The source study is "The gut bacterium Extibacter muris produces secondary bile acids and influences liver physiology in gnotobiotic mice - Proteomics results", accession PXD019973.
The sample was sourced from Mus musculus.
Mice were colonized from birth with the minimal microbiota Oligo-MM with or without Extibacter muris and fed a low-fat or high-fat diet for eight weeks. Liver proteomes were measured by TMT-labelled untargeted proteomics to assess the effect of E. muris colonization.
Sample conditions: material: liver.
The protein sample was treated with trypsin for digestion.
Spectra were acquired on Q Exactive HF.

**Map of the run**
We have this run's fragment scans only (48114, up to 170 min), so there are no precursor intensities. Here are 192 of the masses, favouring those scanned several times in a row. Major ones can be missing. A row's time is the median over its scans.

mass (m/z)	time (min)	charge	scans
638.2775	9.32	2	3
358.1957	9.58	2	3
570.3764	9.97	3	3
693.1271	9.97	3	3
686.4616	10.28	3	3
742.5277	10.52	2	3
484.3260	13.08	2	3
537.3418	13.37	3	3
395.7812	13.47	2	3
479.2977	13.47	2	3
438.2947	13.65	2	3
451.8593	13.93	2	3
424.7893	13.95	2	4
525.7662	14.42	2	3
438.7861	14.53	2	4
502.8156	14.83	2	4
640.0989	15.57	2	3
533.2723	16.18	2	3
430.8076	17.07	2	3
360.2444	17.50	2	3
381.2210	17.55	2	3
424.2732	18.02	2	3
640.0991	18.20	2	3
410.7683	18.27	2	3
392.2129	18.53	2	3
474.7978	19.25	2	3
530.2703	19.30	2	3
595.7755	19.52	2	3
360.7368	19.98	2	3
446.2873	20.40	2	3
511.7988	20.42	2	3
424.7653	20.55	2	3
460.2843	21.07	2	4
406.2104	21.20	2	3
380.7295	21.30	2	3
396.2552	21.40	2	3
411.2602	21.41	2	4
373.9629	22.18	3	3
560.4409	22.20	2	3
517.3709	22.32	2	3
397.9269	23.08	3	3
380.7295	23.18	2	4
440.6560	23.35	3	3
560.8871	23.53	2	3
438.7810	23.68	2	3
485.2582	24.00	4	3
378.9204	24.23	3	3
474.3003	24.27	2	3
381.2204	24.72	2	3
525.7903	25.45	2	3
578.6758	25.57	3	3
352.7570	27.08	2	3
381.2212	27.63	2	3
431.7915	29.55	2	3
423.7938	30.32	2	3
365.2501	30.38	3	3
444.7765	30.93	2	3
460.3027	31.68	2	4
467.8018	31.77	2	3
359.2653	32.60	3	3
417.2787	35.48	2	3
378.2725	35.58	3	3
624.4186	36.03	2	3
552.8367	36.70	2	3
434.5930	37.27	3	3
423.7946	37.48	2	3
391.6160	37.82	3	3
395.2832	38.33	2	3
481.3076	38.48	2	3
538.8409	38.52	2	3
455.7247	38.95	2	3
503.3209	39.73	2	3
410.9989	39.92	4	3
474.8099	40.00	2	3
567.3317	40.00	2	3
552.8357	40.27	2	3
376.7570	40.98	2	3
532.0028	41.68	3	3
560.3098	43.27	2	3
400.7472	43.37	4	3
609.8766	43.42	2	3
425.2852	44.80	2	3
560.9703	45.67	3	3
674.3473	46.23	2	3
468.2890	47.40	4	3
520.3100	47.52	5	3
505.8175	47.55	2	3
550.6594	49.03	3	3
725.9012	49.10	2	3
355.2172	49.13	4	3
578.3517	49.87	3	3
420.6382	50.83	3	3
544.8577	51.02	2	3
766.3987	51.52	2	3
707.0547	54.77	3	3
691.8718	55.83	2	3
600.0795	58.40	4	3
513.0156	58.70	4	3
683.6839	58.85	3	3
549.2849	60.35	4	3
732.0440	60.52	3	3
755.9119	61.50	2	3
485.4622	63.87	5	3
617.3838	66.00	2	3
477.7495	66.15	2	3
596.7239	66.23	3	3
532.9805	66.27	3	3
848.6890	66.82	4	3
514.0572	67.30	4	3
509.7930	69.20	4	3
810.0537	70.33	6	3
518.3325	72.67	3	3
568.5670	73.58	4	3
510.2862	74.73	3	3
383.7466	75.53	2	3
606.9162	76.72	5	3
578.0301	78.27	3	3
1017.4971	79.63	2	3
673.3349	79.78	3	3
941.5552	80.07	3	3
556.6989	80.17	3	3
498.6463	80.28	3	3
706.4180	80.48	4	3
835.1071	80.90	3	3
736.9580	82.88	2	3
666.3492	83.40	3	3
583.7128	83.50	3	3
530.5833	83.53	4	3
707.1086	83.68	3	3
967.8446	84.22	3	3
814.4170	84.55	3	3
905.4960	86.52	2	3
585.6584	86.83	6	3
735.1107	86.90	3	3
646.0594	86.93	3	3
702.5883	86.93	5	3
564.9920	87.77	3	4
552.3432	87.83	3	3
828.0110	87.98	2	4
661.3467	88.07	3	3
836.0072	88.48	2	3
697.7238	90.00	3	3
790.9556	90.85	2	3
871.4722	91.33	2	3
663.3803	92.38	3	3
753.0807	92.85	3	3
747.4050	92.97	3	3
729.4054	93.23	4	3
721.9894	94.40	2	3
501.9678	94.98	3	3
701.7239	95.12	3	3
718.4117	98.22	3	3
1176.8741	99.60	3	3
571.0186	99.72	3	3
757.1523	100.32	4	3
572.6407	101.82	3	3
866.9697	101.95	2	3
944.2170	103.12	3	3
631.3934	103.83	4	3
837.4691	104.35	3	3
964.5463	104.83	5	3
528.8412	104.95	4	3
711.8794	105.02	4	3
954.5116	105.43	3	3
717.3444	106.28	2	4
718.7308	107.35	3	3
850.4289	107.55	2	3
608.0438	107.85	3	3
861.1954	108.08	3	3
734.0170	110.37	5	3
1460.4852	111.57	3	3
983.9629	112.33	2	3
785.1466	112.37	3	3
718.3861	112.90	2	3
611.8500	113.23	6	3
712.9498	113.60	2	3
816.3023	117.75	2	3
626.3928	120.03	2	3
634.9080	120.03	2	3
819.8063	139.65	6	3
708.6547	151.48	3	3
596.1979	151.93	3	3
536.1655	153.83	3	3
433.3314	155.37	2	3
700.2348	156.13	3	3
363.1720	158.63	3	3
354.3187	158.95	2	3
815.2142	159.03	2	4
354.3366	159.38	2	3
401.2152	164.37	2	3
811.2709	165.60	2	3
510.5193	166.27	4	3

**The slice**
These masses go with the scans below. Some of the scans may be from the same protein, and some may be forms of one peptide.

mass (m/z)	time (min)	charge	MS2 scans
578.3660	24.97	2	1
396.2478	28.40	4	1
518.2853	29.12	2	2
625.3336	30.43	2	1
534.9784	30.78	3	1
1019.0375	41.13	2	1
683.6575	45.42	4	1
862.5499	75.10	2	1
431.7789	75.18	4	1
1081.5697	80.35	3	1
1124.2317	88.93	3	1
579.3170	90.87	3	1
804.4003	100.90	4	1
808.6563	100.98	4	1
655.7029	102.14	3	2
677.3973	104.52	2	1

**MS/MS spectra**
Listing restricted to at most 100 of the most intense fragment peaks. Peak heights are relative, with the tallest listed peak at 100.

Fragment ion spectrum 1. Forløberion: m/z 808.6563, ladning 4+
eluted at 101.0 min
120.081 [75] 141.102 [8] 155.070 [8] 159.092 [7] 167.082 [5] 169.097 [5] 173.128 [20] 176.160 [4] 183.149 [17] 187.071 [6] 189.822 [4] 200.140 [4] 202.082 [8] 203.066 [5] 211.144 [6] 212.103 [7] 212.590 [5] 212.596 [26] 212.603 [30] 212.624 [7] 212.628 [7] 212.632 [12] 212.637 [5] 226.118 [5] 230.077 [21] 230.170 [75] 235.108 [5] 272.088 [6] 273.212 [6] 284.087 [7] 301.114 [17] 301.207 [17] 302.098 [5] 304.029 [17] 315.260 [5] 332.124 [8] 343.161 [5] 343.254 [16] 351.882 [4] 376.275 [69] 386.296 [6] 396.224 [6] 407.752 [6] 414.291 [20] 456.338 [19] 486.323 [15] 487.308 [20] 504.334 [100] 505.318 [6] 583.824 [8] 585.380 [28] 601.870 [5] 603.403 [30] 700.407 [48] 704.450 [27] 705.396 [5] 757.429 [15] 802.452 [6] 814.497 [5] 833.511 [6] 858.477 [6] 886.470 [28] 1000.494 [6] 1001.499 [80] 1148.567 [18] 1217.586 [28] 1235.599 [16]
Call: [+229.1629]-LLEDGEDFSLNDALDSSNSM[+15.9949]QTVQK[+229.1629] at M+1, high, 85%
Marked peaks: 120.08 imm F; 187.07 internal-GE; 202.08 internal-SN; 203.07 internal-DS; 230.08 internal-ND; 230.17 cleaved tag; 235.11 internal-FS; 284.09 internal-EDG-H2O; 301.11 internal-NDA; 302.10 internal-EDG; 315.26 a1+; 343.16 internal-LND; 343.25 b1+; 376.28 y1+; 407.75 y5-H2O++; 456.34 b2+; 486.32 y2-H2O+; 487.31 y2-NH3+; 504.33 y2+; 585.38 b3+; 603.40 y3+; 700.41 b4+; 704.45 y4+; 757.43 b5+; 814.50 y5-H2O+; 858.48 a6+; 886.47 b6+; 1001.50 b7+; 1148.57 b8+; 1217.59 b9-H2O+; 1235.60 b9+

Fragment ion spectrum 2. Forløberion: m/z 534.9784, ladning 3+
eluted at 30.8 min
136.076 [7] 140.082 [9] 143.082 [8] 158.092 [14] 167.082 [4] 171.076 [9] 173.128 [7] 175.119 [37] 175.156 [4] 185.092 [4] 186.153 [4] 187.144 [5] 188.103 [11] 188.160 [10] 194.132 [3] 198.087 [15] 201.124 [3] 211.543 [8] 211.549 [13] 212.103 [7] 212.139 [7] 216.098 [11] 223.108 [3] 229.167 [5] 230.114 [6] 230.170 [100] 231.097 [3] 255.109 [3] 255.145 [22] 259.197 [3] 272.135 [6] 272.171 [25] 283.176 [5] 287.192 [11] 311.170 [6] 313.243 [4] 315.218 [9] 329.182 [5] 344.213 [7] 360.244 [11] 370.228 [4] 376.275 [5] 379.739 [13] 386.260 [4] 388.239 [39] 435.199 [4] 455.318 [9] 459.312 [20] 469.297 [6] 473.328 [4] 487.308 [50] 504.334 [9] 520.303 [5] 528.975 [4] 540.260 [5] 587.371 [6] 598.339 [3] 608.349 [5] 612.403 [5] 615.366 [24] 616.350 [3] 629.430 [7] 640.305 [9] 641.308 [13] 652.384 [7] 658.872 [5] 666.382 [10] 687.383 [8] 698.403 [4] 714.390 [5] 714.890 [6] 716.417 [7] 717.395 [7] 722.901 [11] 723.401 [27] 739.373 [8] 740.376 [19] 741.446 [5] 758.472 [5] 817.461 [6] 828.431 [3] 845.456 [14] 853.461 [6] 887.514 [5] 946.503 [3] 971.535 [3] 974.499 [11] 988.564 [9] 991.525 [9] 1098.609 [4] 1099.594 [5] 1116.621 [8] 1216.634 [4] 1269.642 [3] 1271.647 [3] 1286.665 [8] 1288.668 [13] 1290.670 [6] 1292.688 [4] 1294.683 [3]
Call: [+229.1629]-GTVQTEEK[+229.1629]PR, very high, 99%
Marked peaks: 158.09 y1-NH3+; 173.13 internal-TV-CO; 175.12 y1+; 201.12 internal-TV; 212.10 internal-QT-H2O; 230.11 internal-QT; 230.17 cleaved tag; 231.10 internal-TE; 255.15 y2-NH3+; 259.20 a1+; 272.17 y2+; 287.19 b1+; 311.17 internal-TVQ-H2O; 315.22 y3++; 329.18 internal-TVQ; 360.24 a2+; 370.23 b2-H2O+; 379.74 y4++; 388.24 b2+; 455.32 internal-K[+229.1629]P; 459.31 a3+; 469.30 b3-H2O+; 487.31 b3+; 528.98 precursor-H2O+++; 587.37 a4+; 598.34 b4-NH3+; 608.35 y8++; 612.40 y3-NH3+; 615.37 b4+; 616.35 internal-EEK[+229.1629]; 629.43 y3+; 658.87 y9++; 666.38 b8++; 698.40 b5-H2O+; 716.42 b5+; 717.40 internal-TEEK[+229.1629]; 741.45 y4-NH3+; 758.47 y4+; 817.46 a6+; 828.43 b6-NH3+; 845.46 b6+; 887.51 y5+; 946.50 a7+; 971.54 y6-NH3+; 974.50 b7+; 988.56 y6+; 1098.61 y7-H2O+; 1099.59 y7-NH3+; 1116.62 y7+

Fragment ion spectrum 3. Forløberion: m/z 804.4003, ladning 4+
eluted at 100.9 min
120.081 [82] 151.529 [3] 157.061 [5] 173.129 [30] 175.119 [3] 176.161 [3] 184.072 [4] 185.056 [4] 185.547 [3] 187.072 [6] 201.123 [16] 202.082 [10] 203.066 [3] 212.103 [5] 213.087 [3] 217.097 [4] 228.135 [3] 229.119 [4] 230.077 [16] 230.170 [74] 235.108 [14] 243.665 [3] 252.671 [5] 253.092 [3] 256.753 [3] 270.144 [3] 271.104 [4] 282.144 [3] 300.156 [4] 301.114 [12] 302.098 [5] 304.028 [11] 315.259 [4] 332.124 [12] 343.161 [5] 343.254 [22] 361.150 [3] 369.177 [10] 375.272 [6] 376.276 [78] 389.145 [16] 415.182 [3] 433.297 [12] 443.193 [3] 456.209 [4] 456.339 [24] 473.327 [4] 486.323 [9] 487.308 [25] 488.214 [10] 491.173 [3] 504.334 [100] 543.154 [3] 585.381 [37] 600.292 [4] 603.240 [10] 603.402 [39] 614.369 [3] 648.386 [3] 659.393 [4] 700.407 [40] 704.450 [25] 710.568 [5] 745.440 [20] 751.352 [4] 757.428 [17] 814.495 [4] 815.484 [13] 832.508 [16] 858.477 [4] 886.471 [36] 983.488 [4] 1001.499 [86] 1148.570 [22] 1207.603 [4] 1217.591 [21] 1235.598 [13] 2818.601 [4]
Call: [+229.1629]-LLEDGEDFSLNDALDSSNSMQTVQK[+229.1629], very high, 99%
Marked peaks: 120.08 imm F; 173.13 internal-SL-CO; 184.07 internal-SN-H2O; 185.06 internal-DS-H2O; 187.07 internal-GE; 201.12 internal-SL; 202.08 internal-SN; 203.07 internal-DS; 217.10 internal-FS-H2O; 228.14 internal-LN; 229.12 internal-LD; 230.08 internal-ND; 230.17 cleaved tag; 235.11 internal-FS; 252.67 y2++; 300.16 internal-DAL; 301.11 internal-NDA; 302.10 internal-EDG; 315.26 a1+; 343.16 internal-LND; 343.25 b1+; 376.28 y1+; 415.18 internal-LEDG; 456.34 b2+; 486.32 y2-H2O+; 487.31 y2-NH3+; 504.33 y2+; 585.38 b3+; 603.40 y3+; 700.41 b4+; 704.45 y4+; 757.43 b5+; 814.50 y5-H2O+; 815.48 y5-NH3+; 832.51 y5+; 858.48 a6+; 886.47 b6+; 983.49 b7-H2O+; 1001.50 b7+; 1148.57 b8+; 1207.60 a9+; 1217.59 b9-H2O+; 1235.60 b9+

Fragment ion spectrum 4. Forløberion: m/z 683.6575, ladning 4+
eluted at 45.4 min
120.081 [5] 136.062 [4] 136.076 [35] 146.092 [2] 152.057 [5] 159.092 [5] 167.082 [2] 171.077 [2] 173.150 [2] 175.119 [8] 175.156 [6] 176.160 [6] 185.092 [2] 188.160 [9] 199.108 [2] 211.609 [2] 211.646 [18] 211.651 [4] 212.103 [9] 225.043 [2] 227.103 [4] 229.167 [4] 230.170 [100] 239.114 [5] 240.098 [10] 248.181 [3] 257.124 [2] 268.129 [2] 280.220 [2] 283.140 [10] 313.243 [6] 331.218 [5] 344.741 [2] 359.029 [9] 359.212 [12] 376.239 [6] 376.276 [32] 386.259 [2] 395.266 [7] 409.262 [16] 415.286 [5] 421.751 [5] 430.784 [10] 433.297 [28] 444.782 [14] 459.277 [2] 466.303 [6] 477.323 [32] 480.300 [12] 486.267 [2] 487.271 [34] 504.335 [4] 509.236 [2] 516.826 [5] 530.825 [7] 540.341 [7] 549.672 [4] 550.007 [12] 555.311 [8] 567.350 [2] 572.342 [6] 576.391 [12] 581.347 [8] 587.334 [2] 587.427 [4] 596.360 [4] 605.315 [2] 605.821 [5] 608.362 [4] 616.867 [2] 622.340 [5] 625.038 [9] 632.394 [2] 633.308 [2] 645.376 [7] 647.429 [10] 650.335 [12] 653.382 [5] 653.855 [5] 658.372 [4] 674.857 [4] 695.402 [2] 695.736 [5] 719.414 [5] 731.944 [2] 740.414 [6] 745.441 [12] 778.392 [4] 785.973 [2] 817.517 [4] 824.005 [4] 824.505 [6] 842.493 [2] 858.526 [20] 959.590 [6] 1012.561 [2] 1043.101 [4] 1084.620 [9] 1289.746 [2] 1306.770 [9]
Call: [+229.1629]-K[+229.1629]TEAATTAGK[+229.1629]PEPNAVTK[+229.1629] at M+1, high, 90%
Marked peaks: 230.17 cleaved tag; 283.14 internal-PNA; 344.74 b2++; 376.28 y1+; 409.26 b3++; 444.78 b4++; 477.32 y2+; 480.30 b5++; 509.24 internal-PEPNA; 530.83 b6++; 549.67 b10+++; 550.01 b10+++ isotope; 572.34 b7-H2O++; 576.39 y3+; 581.35 b7++; 587.43 b1+; 616.87 b8++; 625.04 b12+++; 645.38 b9++; 647.43 y4+; 695.40 b14+++; 695.74 b14+++ isotope; 817.52 b3+; 824.01 b10++; 824.51 b10++ isotope; 858.53 y6+; 959.59 b5+; 1084.62 y8+; 1289.75 b9+

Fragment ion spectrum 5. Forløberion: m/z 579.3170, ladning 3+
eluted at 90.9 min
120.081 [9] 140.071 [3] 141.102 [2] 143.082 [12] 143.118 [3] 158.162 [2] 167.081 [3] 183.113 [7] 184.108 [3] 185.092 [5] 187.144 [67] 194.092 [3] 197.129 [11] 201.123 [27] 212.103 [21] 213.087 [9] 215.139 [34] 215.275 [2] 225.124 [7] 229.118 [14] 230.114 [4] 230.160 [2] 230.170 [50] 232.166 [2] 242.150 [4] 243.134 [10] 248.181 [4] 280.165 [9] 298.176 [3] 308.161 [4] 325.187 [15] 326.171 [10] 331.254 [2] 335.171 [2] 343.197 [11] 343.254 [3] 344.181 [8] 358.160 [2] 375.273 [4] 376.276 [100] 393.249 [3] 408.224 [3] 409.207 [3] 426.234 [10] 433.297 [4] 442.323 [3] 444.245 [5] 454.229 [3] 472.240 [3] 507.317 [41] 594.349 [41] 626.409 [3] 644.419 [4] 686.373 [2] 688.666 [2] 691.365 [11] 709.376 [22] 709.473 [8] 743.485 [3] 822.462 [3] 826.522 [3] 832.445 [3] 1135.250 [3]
Call: TLQTLEIDLDSMK[+229.1629], very high, 99%
Marked peaks: 187.14 a2+; 197.13 b2-H2O+; 201.12 internal-ID-CO; 212.10 internal-QT-H2O; 215.14 b2+; 225.12 internal-LE-H2O; 229.12 internal-ID; 230.11 internal-QT; 230.17 cleaved tag; 242.15 internal-LQ; 243.13 internal-LE; 325.19 b3-H2O+; 326.17 b3-NH3+; 343.20 b3+; 344.18 internal-TLE; 358.16 internal-EID; 376.28 y1+; 426.23 b4-H2O+; 444.25 b4+; 472.24 internal-QTLE; 507.32 y2+; 594.35 y3+; 686.37 b6+; 691.37 y4-H2O+; 709.38 y4+; 822.46 y5+

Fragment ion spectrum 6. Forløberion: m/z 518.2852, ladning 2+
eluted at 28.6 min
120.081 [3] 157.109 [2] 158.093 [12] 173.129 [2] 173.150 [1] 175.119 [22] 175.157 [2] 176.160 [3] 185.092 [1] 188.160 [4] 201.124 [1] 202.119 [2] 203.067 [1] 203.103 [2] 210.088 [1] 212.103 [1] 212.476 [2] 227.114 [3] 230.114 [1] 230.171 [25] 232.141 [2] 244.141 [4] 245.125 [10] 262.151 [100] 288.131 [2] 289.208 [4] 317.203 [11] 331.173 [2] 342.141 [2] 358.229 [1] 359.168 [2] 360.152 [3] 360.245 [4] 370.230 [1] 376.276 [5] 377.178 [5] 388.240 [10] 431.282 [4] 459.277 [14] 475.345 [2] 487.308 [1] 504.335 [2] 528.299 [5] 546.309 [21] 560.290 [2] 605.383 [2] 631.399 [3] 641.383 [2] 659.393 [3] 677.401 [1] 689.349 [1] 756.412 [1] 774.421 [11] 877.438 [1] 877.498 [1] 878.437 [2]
Call: [+229.1629]-SASALDSR, moderate, 75%
Marked peaks: 157.11 y1-H2O+; 158.09 y1-NH3+; 175.12 y1+; 203.07 internal-DS; 212.10 internal-ASA-H2O; 230.11 internal-ASA; 230.17 cleaved tag; 244.14 y2-H2O+; 245.13 y2-NH3+; 262.15 y2+; 289.21 a1+; 317.20 b1+; 359.17 y3-H2O+; 360.15 y3-NH3+; 360.25 a2+; 370.23 b2-H2O+; 377.18 y3+; 388.24 b2+; 528.30 b4-H2O+; 546.31 b4+; 631.40 a5+; 641.38 b5-H2O+; 659.39 b5+; 756.41 b6-H2O+; 774.42 b6+

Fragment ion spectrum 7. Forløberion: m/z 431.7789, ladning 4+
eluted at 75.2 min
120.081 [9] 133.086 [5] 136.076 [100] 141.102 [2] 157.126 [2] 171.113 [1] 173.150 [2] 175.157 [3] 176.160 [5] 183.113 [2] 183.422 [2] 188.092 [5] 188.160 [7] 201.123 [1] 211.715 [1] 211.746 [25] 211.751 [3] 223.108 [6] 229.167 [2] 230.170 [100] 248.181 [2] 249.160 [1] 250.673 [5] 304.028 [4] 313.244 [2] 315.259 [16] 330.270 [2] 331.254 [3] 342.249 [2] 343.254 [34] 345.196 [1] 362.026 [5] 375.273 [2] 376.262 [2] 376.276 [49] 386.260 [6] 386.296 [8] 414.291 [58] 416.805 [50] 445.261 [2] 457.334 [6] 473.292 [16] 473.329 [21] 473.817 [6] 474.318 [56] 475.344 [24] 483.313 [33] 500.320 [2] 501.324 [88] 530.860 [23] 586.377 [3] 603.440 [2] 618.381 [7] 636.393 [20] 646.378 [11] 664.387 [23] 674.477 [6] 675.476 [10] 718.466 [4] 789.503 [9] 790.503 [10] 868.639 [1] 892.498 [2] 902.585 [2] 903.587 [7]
Call: [+229.1629]-LASYLDK[+229.1629]VK[+229.1629], very high, 99%
Marked peaks: 136.08 imm Y; 230.17 cleaved tag; 315.26 a1+; 343.25 b1+; 376.28 y1+; 386.30 a2+; 414.29 b2+; 416.81 y3++; 457.33 y2-H2O+; 473.29 internal-DK[+229.1629]; 473.33 a3+; 474.32 y4++; 475.34 y2+; 483.31 b3-H2O+; 501.32 b3+; 530.86 y5++; 586.38 internal-LDK[+229.1629]; 636.39 a4+; 646.38 b4-H2O+; 664.39 b4+; 892.50 b6+

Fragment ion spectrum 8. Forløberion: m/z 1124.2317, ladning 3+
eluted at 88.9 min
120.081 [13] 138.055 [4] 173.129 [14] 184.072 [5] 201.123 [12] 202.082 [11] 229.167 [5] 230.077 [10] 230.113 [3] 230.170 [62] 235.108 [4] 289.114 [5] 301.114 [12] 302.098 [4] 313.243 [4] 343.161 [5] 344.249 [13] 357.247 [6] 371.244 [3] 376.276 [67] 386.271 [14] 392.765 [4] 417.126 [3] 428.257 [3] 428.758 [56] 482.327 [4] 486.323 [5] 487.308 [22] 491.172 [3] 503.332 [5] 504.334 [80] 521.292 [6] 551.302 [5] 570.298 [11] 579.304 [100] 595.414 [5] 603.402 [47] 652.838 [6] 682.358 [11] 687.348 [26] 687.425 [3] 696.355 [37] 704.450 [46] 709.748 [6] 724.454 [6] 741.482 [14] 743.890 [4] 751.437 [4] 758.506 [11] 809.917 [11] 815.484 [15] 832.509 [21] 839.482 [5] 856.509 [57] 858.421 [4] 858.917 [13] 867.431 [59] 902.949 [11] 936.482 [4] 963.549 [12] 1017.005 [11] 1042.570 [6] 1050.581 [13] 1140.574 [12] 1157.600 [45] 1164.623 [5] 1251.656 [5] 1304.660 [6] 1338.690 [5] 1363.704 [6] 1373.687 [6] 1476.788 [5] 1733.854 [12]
Relative to scan 3, this peptide measures about 156.10 Da heavier. The peaks in common include scan 3's y1+, y2+, y3+, y4+ and y5+. Shifted by that mass: scan 3's b3+ to 741.48 (b4+ here), b4+ to 856.51 (b5+ here), b6+ to 1042.57 (b7+ here), b7+ to 1157.60 (b8+ here), b8+ to 1304.66 (b9+ here).
Call: [+229.1629]-RLLEDGEDFSLNDALDSSNSMQTVQK[+229.1629], very high, 99%
Marked peaks: 120.08 imm F; 173.13 internal-SL-CO; 184.07 internal-SN-H2O; 201.12 internal-SL; 202.08 internal-SN; 230.08 internal-ND; 230.11 internal-QT; 230.17 cleaved tag; 235.11 internal-FS; 289.11 internal-SSN; 301.11 internal-NDA; 302.10 internal-EDG; 343.16 internal-LND; 371.24 b4++; 376.28 y1+; 386.27 b1+; 417.13 internal-DGED; 428.76 b5++; 482.33 b2-NH3+; 486.32 y2-H2O+; 487.31 y2-NH3+; 504.33 y2+; 570.30 b8-H2O++; 579.30 b8++; 595.41 b3-NH3+; 603.40 y3+; 652.84 b9++; 687.35 b10-H2O++; 687.43 y4-NH3+; 696.36 b10++; 704.45 y4+; 724.45 b4-NH3+; 741.48 b4+; 743.89 b11-H2O++; 809.92 b12++; 815.48 y5-NH3+; 832.51 y5+; 839.48 b5-NH3+; 856.51 b5+; 858.42 b13-H2O++; 858.92 b13-NH3++; 867.43 b13++; 902.95 b14++; 963.55 y6+; 1017.01 b16++; 1042.57 b7+; 1050.58 y7+; 1140.57 b8-NH3+; 1157.60 b8+; 1164.62 y8+; 1251.66 y9+; 1304.66 b9+; 1338.69 y10+; 1373.69 b10-H2O+; 1733.85 b13+

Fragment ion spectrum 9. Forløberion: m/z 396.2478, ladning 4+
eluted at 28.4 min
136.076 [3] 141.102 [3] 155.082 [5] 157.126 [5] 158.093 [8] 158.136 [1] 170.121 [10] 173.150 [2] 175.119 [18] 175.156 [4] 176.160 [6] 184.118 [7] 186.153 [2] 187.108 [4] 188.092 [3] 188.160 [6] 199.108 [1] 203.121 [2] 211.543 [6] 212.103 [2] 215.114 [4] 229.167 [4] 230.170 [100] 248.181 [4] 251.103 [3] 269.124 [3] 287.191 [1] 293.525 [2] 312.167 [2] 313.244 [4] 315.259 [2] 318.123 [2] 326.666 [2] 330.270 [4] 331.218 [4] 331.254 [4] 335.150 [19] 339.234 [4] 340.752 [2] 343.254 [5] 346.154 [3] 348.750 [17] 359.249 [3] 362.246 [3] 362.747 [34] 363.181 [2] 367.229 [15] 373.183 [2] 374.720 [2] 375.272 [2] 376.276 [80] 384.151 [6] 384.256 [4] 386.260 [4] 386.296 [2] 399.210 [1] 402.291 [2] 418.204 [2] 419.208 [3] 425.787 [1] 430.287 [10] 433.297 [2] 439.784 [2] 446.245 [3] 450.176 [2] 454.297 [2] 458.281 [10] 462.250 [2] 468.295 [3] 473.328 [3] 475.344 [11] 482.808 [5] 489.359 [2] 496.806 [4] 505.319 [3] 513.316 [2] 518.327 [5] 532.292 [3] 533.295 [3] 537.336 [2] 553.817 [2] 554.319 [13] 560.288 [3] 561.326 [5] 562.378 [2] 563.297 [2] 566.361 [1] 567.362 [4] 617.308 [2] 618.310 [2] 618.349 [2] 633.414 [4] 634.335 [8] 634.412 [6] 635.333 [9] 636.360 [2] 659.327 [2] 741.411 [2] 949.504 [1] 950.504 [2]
Call: [+229.1629]-HK[+229.1629]PGGGDVK[+229.1629], very high, 99%
Marked peaks: 184.12 b1++; 212.10 internal-PGG; 230.17 cleaved tag; 269.12 internal-PGGG; 293.53 b4+++; 339.23 a1+; 359.25 y1-NH3+; 362.75 b2++; 367.23 b1+; 376.28 y1+; 384.15 internal-PGGGD; 439.78 b4++; 468.30 b5++; 475.34 y2+; 496.81 b6++; 554.32 b7++

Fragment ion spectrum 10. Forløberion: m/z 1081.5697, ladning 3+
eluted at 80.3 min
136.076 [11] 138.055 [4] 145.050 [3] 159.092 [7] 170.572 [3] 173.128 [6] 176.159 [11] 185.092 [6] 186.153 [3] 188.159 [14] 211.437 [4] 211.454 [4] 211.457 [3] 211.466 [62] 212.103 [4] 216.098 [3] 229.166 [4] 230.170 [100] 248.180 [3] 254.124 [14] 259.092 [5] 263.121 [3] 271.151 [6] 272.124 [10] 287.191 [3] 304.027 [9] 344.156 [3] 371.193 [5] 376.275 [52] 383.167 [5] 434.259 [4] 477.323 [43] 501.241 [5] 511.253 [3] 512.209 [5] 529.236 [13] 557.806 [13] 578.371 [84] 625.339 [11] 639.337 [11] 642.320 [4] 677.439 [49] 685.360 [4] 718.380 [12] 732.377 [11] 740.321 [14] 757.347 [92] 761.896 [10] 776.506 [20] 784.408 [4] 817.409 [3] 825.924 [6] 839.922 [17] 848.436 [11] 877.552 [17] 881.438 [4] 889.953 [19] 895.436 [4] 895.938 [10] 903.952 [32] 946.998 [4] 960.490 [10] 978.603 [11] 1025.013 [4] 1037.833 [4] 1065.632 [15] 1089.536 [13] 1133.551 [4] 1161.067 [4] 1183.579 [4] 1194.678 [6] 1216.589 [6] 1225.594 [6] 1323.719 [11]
Call: NREELDK[+229.1629]YWSQQIEESTTVVTTK[+229.1629], very high, 99%
Marked peaks: 136.08 imm Y; 159.09 imm W; 216.10 internal-SQ; 230.17 cleaved tag; 254.12 b2-NH3+; 259.09 internal-EE; 271.15 b2+; 344.16 internal-SQQ; 371.19 internal-QIE; 376.28 y1+; 383.17 b3-NH3+; 477.32 y2+; 501.24 a4+; 512.21 b4-NH3+; 529.24 b4+; 557.81 b7++; 578.37 y3+; 639.34 b8++; 642.32 b5+; 677.44 y4+; 732.38 b9++; 740.32 b6-NH3+; 757.35 b6+; 776.51 y5+; 839.92 b11++; 877.55 y6+; 895.44 b12-NH3++; 903.95 b12++; 960.49 b13++; 978.60 y7+; 1025.01 b14++; 1065.63 y8+; 1089.54 b15++; 1183.58 b17++; 1194.68 y9+; 1225.59 b18-NH3++; 1323.72 y10+

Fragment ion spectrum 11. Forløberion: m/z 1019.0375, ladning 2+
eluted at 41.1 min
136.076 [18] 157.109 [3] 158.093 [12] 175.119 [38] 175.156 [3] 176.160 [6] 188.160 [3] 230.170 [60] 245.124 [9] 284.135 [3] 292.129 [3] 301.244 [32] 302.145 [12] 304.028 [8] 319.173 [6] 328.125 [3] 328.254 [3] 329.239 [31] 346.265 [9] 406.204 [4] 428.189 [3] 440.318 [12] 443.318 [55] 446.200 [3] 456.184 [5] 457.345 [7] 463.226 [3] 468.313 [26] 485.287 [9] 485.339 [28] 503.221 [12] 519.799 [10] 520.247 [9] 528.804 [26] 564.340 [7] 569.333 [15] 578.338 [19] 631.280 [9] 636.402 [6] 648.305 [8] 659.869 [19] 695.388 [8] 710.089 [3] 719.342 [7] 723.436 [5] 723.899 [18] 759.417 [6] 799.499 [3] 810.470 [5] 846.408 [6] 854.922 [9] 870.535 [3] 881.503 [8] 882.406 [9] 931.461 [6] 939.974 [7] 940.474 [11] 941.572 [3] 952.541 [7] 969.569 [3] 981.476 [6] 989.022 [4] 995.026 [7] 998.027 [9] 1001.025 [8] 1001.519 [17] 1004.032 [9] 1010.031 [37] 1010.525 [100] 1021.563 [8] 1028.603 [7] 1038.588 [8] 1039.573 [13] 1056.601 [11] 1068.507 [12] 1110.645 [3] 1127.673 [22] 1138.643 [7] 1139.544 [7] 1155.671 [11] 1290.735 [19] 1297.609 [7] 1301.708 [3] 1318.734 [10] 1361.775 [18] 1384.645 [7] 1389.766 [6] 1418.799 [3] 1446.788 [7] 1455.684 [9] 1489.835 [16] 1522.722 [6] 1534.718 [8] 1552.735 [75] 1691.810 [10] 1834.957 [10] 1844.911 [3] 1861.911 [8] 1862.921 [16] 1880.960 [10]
Call: [+229.1629]-VRPASSAASVYAGAGGSGSR, very high, 99%
Marked peaks: 136.08 imm Y; 157.11 y1-H2O+; 158.09 y1-NH3+; 175.12 y1+; 230.17 cleaved tag; 245.12 y2-NH3+; 292.13 internal-YAG; 301.24 a1+; 302.15 y3-NH3+; 319.17 y3+; 329.24 b1+; 406.20 y4+; 446.20 y5-NH3+; 457.35 a2+; 463.23 y5+; 468.31 b2-NH3+; 485.34 b2+; 503.22 y6-NH3+; 520.25 y6+; 569.33 b10-H2O++; 578.34 b10++; 631.28 y8-NH3+; 636.40 b4-NH3+; 648.31 y8+; 659.87 b11++; 695.39 b12++; 719.34 y9+; 723.44 b5-NH3+; 723.90 b13++; 759.42 b14++; 810.47 b6-NH3+; 846.41 y19-NH3++; 854.92 y19++; 881.50 b7-NH3+; 882.41 y10+; 941.57 a8+; 952.54 b8-NH3+; 969.57 b8+; 981.48 y11+; 1010.03 precursor-H2O++; 1010.53 precursor-NH3++; 1028.60 a9+; 1038.59 b9-H2O+; 1039.57 b9-NH3+; 1056.60 b9+; 1068.51 y12+; 1127.67 a10+; 1138.64 b10-NH3+; 1139.54 y13+; 1155.67 b10+; 1290.74 a11+; 1297.61 y15+; 1301.71 b11-NH3+; 1318.73 b11+; 1361.78 a12+; 1384.65 y16+; 1389.77 b12+; 1418.80 a13+; 1446.79 b13+; 1455.68 y17+; 1534.72 y18-H2O+; 1552.74 y18+; 1691.81 y19-NH3+

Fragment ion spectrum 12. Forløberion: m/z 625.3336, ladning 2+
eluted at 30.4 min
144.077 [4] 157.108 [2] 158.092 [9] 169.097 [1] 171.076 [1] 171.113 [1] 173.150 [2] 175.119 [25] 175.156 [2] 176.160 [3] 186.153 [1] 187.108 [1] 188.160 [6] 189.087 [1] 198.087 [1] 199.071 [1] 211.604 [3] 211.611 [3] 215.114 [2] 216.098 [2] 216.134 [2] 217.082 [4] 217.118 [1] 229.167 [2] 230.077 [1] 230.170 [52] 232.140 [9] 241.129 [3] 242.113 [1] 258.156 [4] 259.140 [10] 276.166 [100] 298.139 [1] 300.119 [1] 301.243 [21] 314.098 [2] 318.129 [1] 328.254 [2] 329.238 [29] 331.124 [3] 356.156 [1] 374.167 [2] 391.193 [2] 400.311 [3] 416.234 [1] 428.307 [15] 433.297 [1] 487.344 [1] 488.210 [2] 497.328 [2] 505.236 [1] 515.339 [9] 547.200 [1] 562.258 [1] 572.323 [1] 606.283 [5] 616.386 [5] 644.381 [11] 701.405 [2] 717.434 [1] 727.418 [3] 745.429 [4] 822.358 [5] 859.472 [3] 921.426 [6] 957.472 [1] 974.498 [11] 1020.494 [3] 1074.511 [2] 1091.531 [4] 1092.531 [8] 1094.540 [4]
Call: [+229.1629]-VVSETNDTR, very high, 99%
Marked peaks: 157.11 y1-H2O+; 158.09 y1-NH3+; 169.10 internal-VS-H2O; 175.12 y1+; 187.11 internal-VS; 189.09 internal-SE-CO; 198.09 internal-TN-H2O; 199.07 internal-SE-H2O; 216.10 internal-TN; 217.08 internal-SE; 230.08 internal-ND; 230.17 cleaved tag; 258.16 y2-H2O+; 259.14 y2-NH3+; 276.17 y2+; 300.12 internal-SET-H2O; 301.24 a1+; 318.13 internal-SET; 329.24 b1+; 331.12 internal-TND; 374.17 y3-NH3+; 391.19 y3+; 400.31 a2+; 428.31 b2+; 487.34 a3+; 488.21 y4-NH3+; 497.33 b3-H2O+; 505.24 y4+; 515.34 b3+; 606.28 y5+; 616.39 a4+; 644.38 b4+; 717.43 a5+; 727.42 b5-H2O+; 745.43 b5+; 822.36 y7+; 859.47 b6+; 921.43 y8+; 957.47 b7-NH3+; 974.50 b7+

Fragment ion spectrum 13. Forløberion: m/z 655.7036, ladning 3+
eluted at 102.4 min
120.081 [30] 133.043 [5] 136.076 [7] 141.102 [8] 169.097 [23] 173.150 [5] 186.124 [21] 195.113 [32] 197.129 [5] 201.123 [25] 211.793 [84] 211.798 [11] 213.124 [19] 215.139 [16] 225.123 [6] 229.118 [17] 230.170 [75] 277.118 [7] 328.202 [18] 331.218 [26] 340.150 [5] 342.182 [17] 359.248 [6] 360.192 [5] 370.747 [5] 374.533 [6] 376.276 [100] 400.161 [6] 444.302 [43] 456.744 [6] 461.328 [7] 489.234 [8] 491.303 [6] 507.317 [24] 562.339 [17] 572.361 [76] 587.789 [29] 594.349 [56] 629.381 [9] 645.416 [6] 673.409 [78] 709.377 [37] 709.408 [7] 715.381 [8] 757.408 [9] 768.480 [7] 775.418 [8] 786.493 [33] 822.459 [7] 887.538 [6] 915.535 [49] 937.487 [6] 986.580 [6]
Against scan 5, the neutral mass is about 229.16 Da heavier. Shared peaks include scan 5's y1+, y2+, y3+, y4+ and y5+. Shifted by that mass: scan 5's b2+ to 444.30, b3+ to 572.36, b4+ to 673.41, b6+ to 915.54.
Call: [+229.1629]-TLQTLEIDLDSMK[+229.1629], very high, 99%
Marked peaks: 197.13 internal-TL-H2O; 201.12 internal-ID-CO; 215.14 internal-TL; 229.12 internal-ID; 230.17 cleaved tag; 331.22 b1+; 359.25 y1-NH3+; 376.28 y1+; 444.30 b2+; 507.32 y2+; 572.36 b3+; 594.35 y3+; 645.42 a4+; 673.41 b4+; 709.38 y4+; 768.48 b5-H2O+; 786.49 b5+; 822.46 y5+; 887.54 a6+; 915.54 b6+; 937.49 y6+

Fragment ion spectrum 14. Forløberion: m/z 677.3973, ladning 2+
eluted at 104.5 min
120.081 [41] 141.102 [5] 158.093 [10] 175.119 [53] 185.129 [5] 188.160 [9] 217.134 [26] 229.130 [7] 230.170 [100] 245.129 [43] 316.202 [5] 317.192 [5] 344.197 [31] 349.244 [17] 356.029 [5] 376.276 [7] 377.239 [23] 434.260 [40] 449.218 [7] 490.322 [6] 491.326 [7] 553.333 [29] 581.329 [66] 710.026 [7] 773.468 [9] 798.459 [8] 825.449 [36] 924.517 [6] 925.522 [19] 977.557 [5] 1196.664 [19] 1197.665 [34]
Call: [+229.1629]-FGFPFVLAAR, very high, 99%
Marked peaks: 120.08 imm F; 158.09 y1-NH3+; 175.12 y1+; 185.13 internal-LA; 217.13 internal-FP-CO; 229.13 y2-NH3+; 230.17 cleaved tag; 245.13 internal-FP; 317.19 y3+; 344.20 internal-PFV; 349.24 a1+; 377.24 b1+; 434.26 b2+; 449.22 internal-GFPF; 553.33 a3+; 581.33 b3+; 773.47 y7+; 825.45 b5+; 924.52 b6+; 977.56 y9+

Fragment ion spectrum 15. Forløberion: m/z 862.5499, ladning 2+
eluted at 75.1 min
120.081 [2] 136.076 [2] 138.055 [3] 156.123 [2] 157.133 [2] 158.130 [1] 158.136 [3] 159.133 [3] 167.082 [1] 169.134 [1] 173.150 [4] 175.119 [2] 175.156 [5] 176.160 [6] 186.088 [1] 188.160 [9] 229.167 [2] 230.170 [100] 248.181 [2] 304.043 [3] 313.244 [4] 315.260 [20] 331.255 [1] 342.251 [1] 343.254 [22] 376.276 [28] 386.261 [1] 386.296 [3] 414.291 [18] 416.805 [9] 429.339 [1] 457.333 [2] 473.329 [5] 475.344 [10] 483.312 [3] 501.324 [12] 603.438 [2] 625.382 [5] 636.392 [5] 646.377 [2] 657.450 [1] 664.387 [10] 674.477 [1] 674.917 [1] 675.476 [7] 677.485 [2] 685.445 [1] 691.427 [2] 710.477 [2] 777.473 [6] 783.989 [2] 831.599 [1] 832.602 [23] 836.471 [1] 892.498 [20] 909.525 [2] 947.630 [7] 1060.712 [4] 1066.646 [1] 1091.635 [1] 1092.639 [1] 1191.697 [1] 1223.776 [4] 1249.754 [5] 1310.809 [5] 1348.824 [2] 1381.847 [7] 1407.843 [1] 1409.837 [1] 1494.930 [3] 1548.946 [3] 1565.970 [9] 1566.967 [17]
Same neutral mass as scan 7, in a different charge state and at about the same time. The peaks in common include scan 7's b1+, b2+, b3+, b4+, b6+, y1+ and y2+.
Call: [+229.1629]-LASYLDK[+229.1629]VK[+229.1629], very high, 99%
Marked peaks: 136.08 imm Y; 230.17 cleaved tag; 315.26 a1+; 343.25 b1+; 376.28 y1+; 386.30 a2+; 414.29 b2+; 457.33 y2-H2O+; 473.33 a3+; 475.34 y2+; 483.31 b3-H2O+; 501.32 b3+; 625.38 b7++; 636.39 a4+; 646.38 b4-H2O+; 664.39 b4+; 674.92 b8++; 685.45 internal-LDK[+229.1629]V; 691.43 y8++; 777.47 b5+; 832.60 y3+; 892.50 b6+; 947.63 y4+; 1060.71 y5+; 1223.78 y6+; 1249.75 b7+; 1310.81 y7+; 1348.82 b8+; 1381.85 y8+

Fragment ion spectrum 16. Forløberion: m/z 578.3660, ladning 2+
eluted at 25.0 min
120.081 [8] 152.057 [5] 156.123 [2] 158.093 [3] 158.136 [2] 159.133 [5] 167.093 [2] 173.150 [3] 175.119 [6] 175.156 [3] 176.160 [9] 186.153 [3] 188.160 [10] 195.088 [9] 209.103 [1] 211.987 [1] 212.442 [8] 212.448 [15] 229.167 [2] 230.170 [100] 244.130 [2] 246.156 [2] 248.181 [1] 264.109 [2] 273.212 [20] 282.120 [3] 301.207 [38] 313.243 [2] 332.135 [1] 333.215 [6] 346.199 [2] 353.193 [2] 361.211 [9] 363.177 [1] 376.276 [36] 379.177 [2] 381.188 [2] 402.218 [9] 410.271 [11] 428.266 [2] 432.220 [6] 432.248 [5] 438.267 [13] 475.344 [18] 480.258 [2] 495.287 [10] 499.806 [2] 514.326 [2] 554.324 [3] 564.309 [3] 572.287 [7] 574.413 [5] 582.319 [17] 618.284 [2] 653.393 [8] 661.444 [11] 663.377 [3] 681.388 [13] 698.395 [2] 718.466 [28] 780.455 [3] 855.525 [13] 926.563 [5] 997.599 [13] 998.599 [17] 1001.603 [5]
Call: [+229.1629]-AHGSVVK[+229.1629], very high, 99%
Marked peaks: 167.09 internal-HG-CO; 195.09 internal-HG; 230.17 cleaved tag; 244.13 internal-GSV; 264.11 internal-HGS-H2O; 273.21 a1+; 282.12 internal-HGS; 301.21 b1+; 376.28 y1+; 381.19 internal-HGSV; 410.27 a2+; 428.27 y6++; 438.27 b2+; 475.34 y2+; 495.29 b3+; 554.32 a4+; 564.31 b4-H2O+; 574.41 y3+; 582.32 b4+; 653.39 a5+; 661.44 y4+; 663.38 b5-H2O+; 681.39 b5+; 718.47 y5+; 780.46 b6+; 855.53 y6+

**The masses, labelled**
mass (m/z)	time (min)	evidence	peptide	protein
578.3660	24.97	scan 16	[+229.1629]-AHGSVVK[+229.1629]	Cox4i1
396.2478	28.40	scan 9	[+229.1629]-HK[+229.1629]PGGGDVK[+229.1629]	Map4
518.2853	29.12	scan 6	[+229.1629]-SASALDSR (uncertain)	-
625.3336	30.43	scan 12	[+229.1629]-VVSETNDTR	Krt18 (or a close relative)
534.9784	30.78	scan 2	[+229.1629]-GTVQTEEK[+229.1629]PR	Map4
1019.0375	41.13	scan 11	[+229.1629]-VRPASSAASVYAGAGGSGSR	Krt18 (or a close relative)
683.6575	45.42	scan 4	[+229.1629]-K[+229.1629]TEAATTAGK[+229.1629]PEPNAVTK[+229.1629] at M+1	Map4
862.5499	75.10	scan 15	[+229.1629]-LASYLDK[+229.1629]VK[+229.1629]	Krt18 (or a close relative)
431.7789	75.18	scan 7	[+229.1629]-LASYLDK[+229.1629]VK[+229.1629]	Krt18 (or a close relative)
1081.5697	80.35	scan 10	NREELDK[+229.1629]YWSQQIEESTTVVTTK[+229.1629]	Krt18 (or a close relative)
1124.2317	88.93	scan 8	[+229.1629]-RLLEDGEDFSLNDALDSSNSMQTVQK[+229.1629]	Krt18 (or a close relative)
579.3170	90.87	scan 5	TLQTLEIDLDSMK[+229.1629]	Krt18 (or a close relative)
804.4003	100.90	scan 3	[+229.1629]-LLEDGEDFSLNDALDSSNSMQTVQK[+229.1629]	Krt18 (or a close relative)
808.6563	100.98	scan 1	[+229.1629]-LLEDGEDFSLNDALDSSNSM[+15.9949]QTVQK[+229.1629] at M+1	Krt18 (or a close relative)
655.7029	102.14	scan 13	[+229.1629]-TLQTLEIDLDSMK[+229.1629]	Krt18 (or a close relative)
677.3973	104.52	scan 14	[+229.1629]-FGFPFVLAAR	Urad

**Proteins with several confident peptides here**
- Scans 1, 3, 5, 7, 8, 10, 11, 12, 13 and 15: 7 peptides of Keratin, type I cytoskeletal 18 (Krt18, P05784). These scans cover residues 27-46, 83-91, 256-278, 295-307, 375-400 and 411-419 of its 423 residues.
- Scans 2, 4 and 9: 3 peptides of Microtubule-associated protein 4 (Map4, P27546). These scans cover residues 567-576, 932-949 and 1020-1028 of its 1125 residues.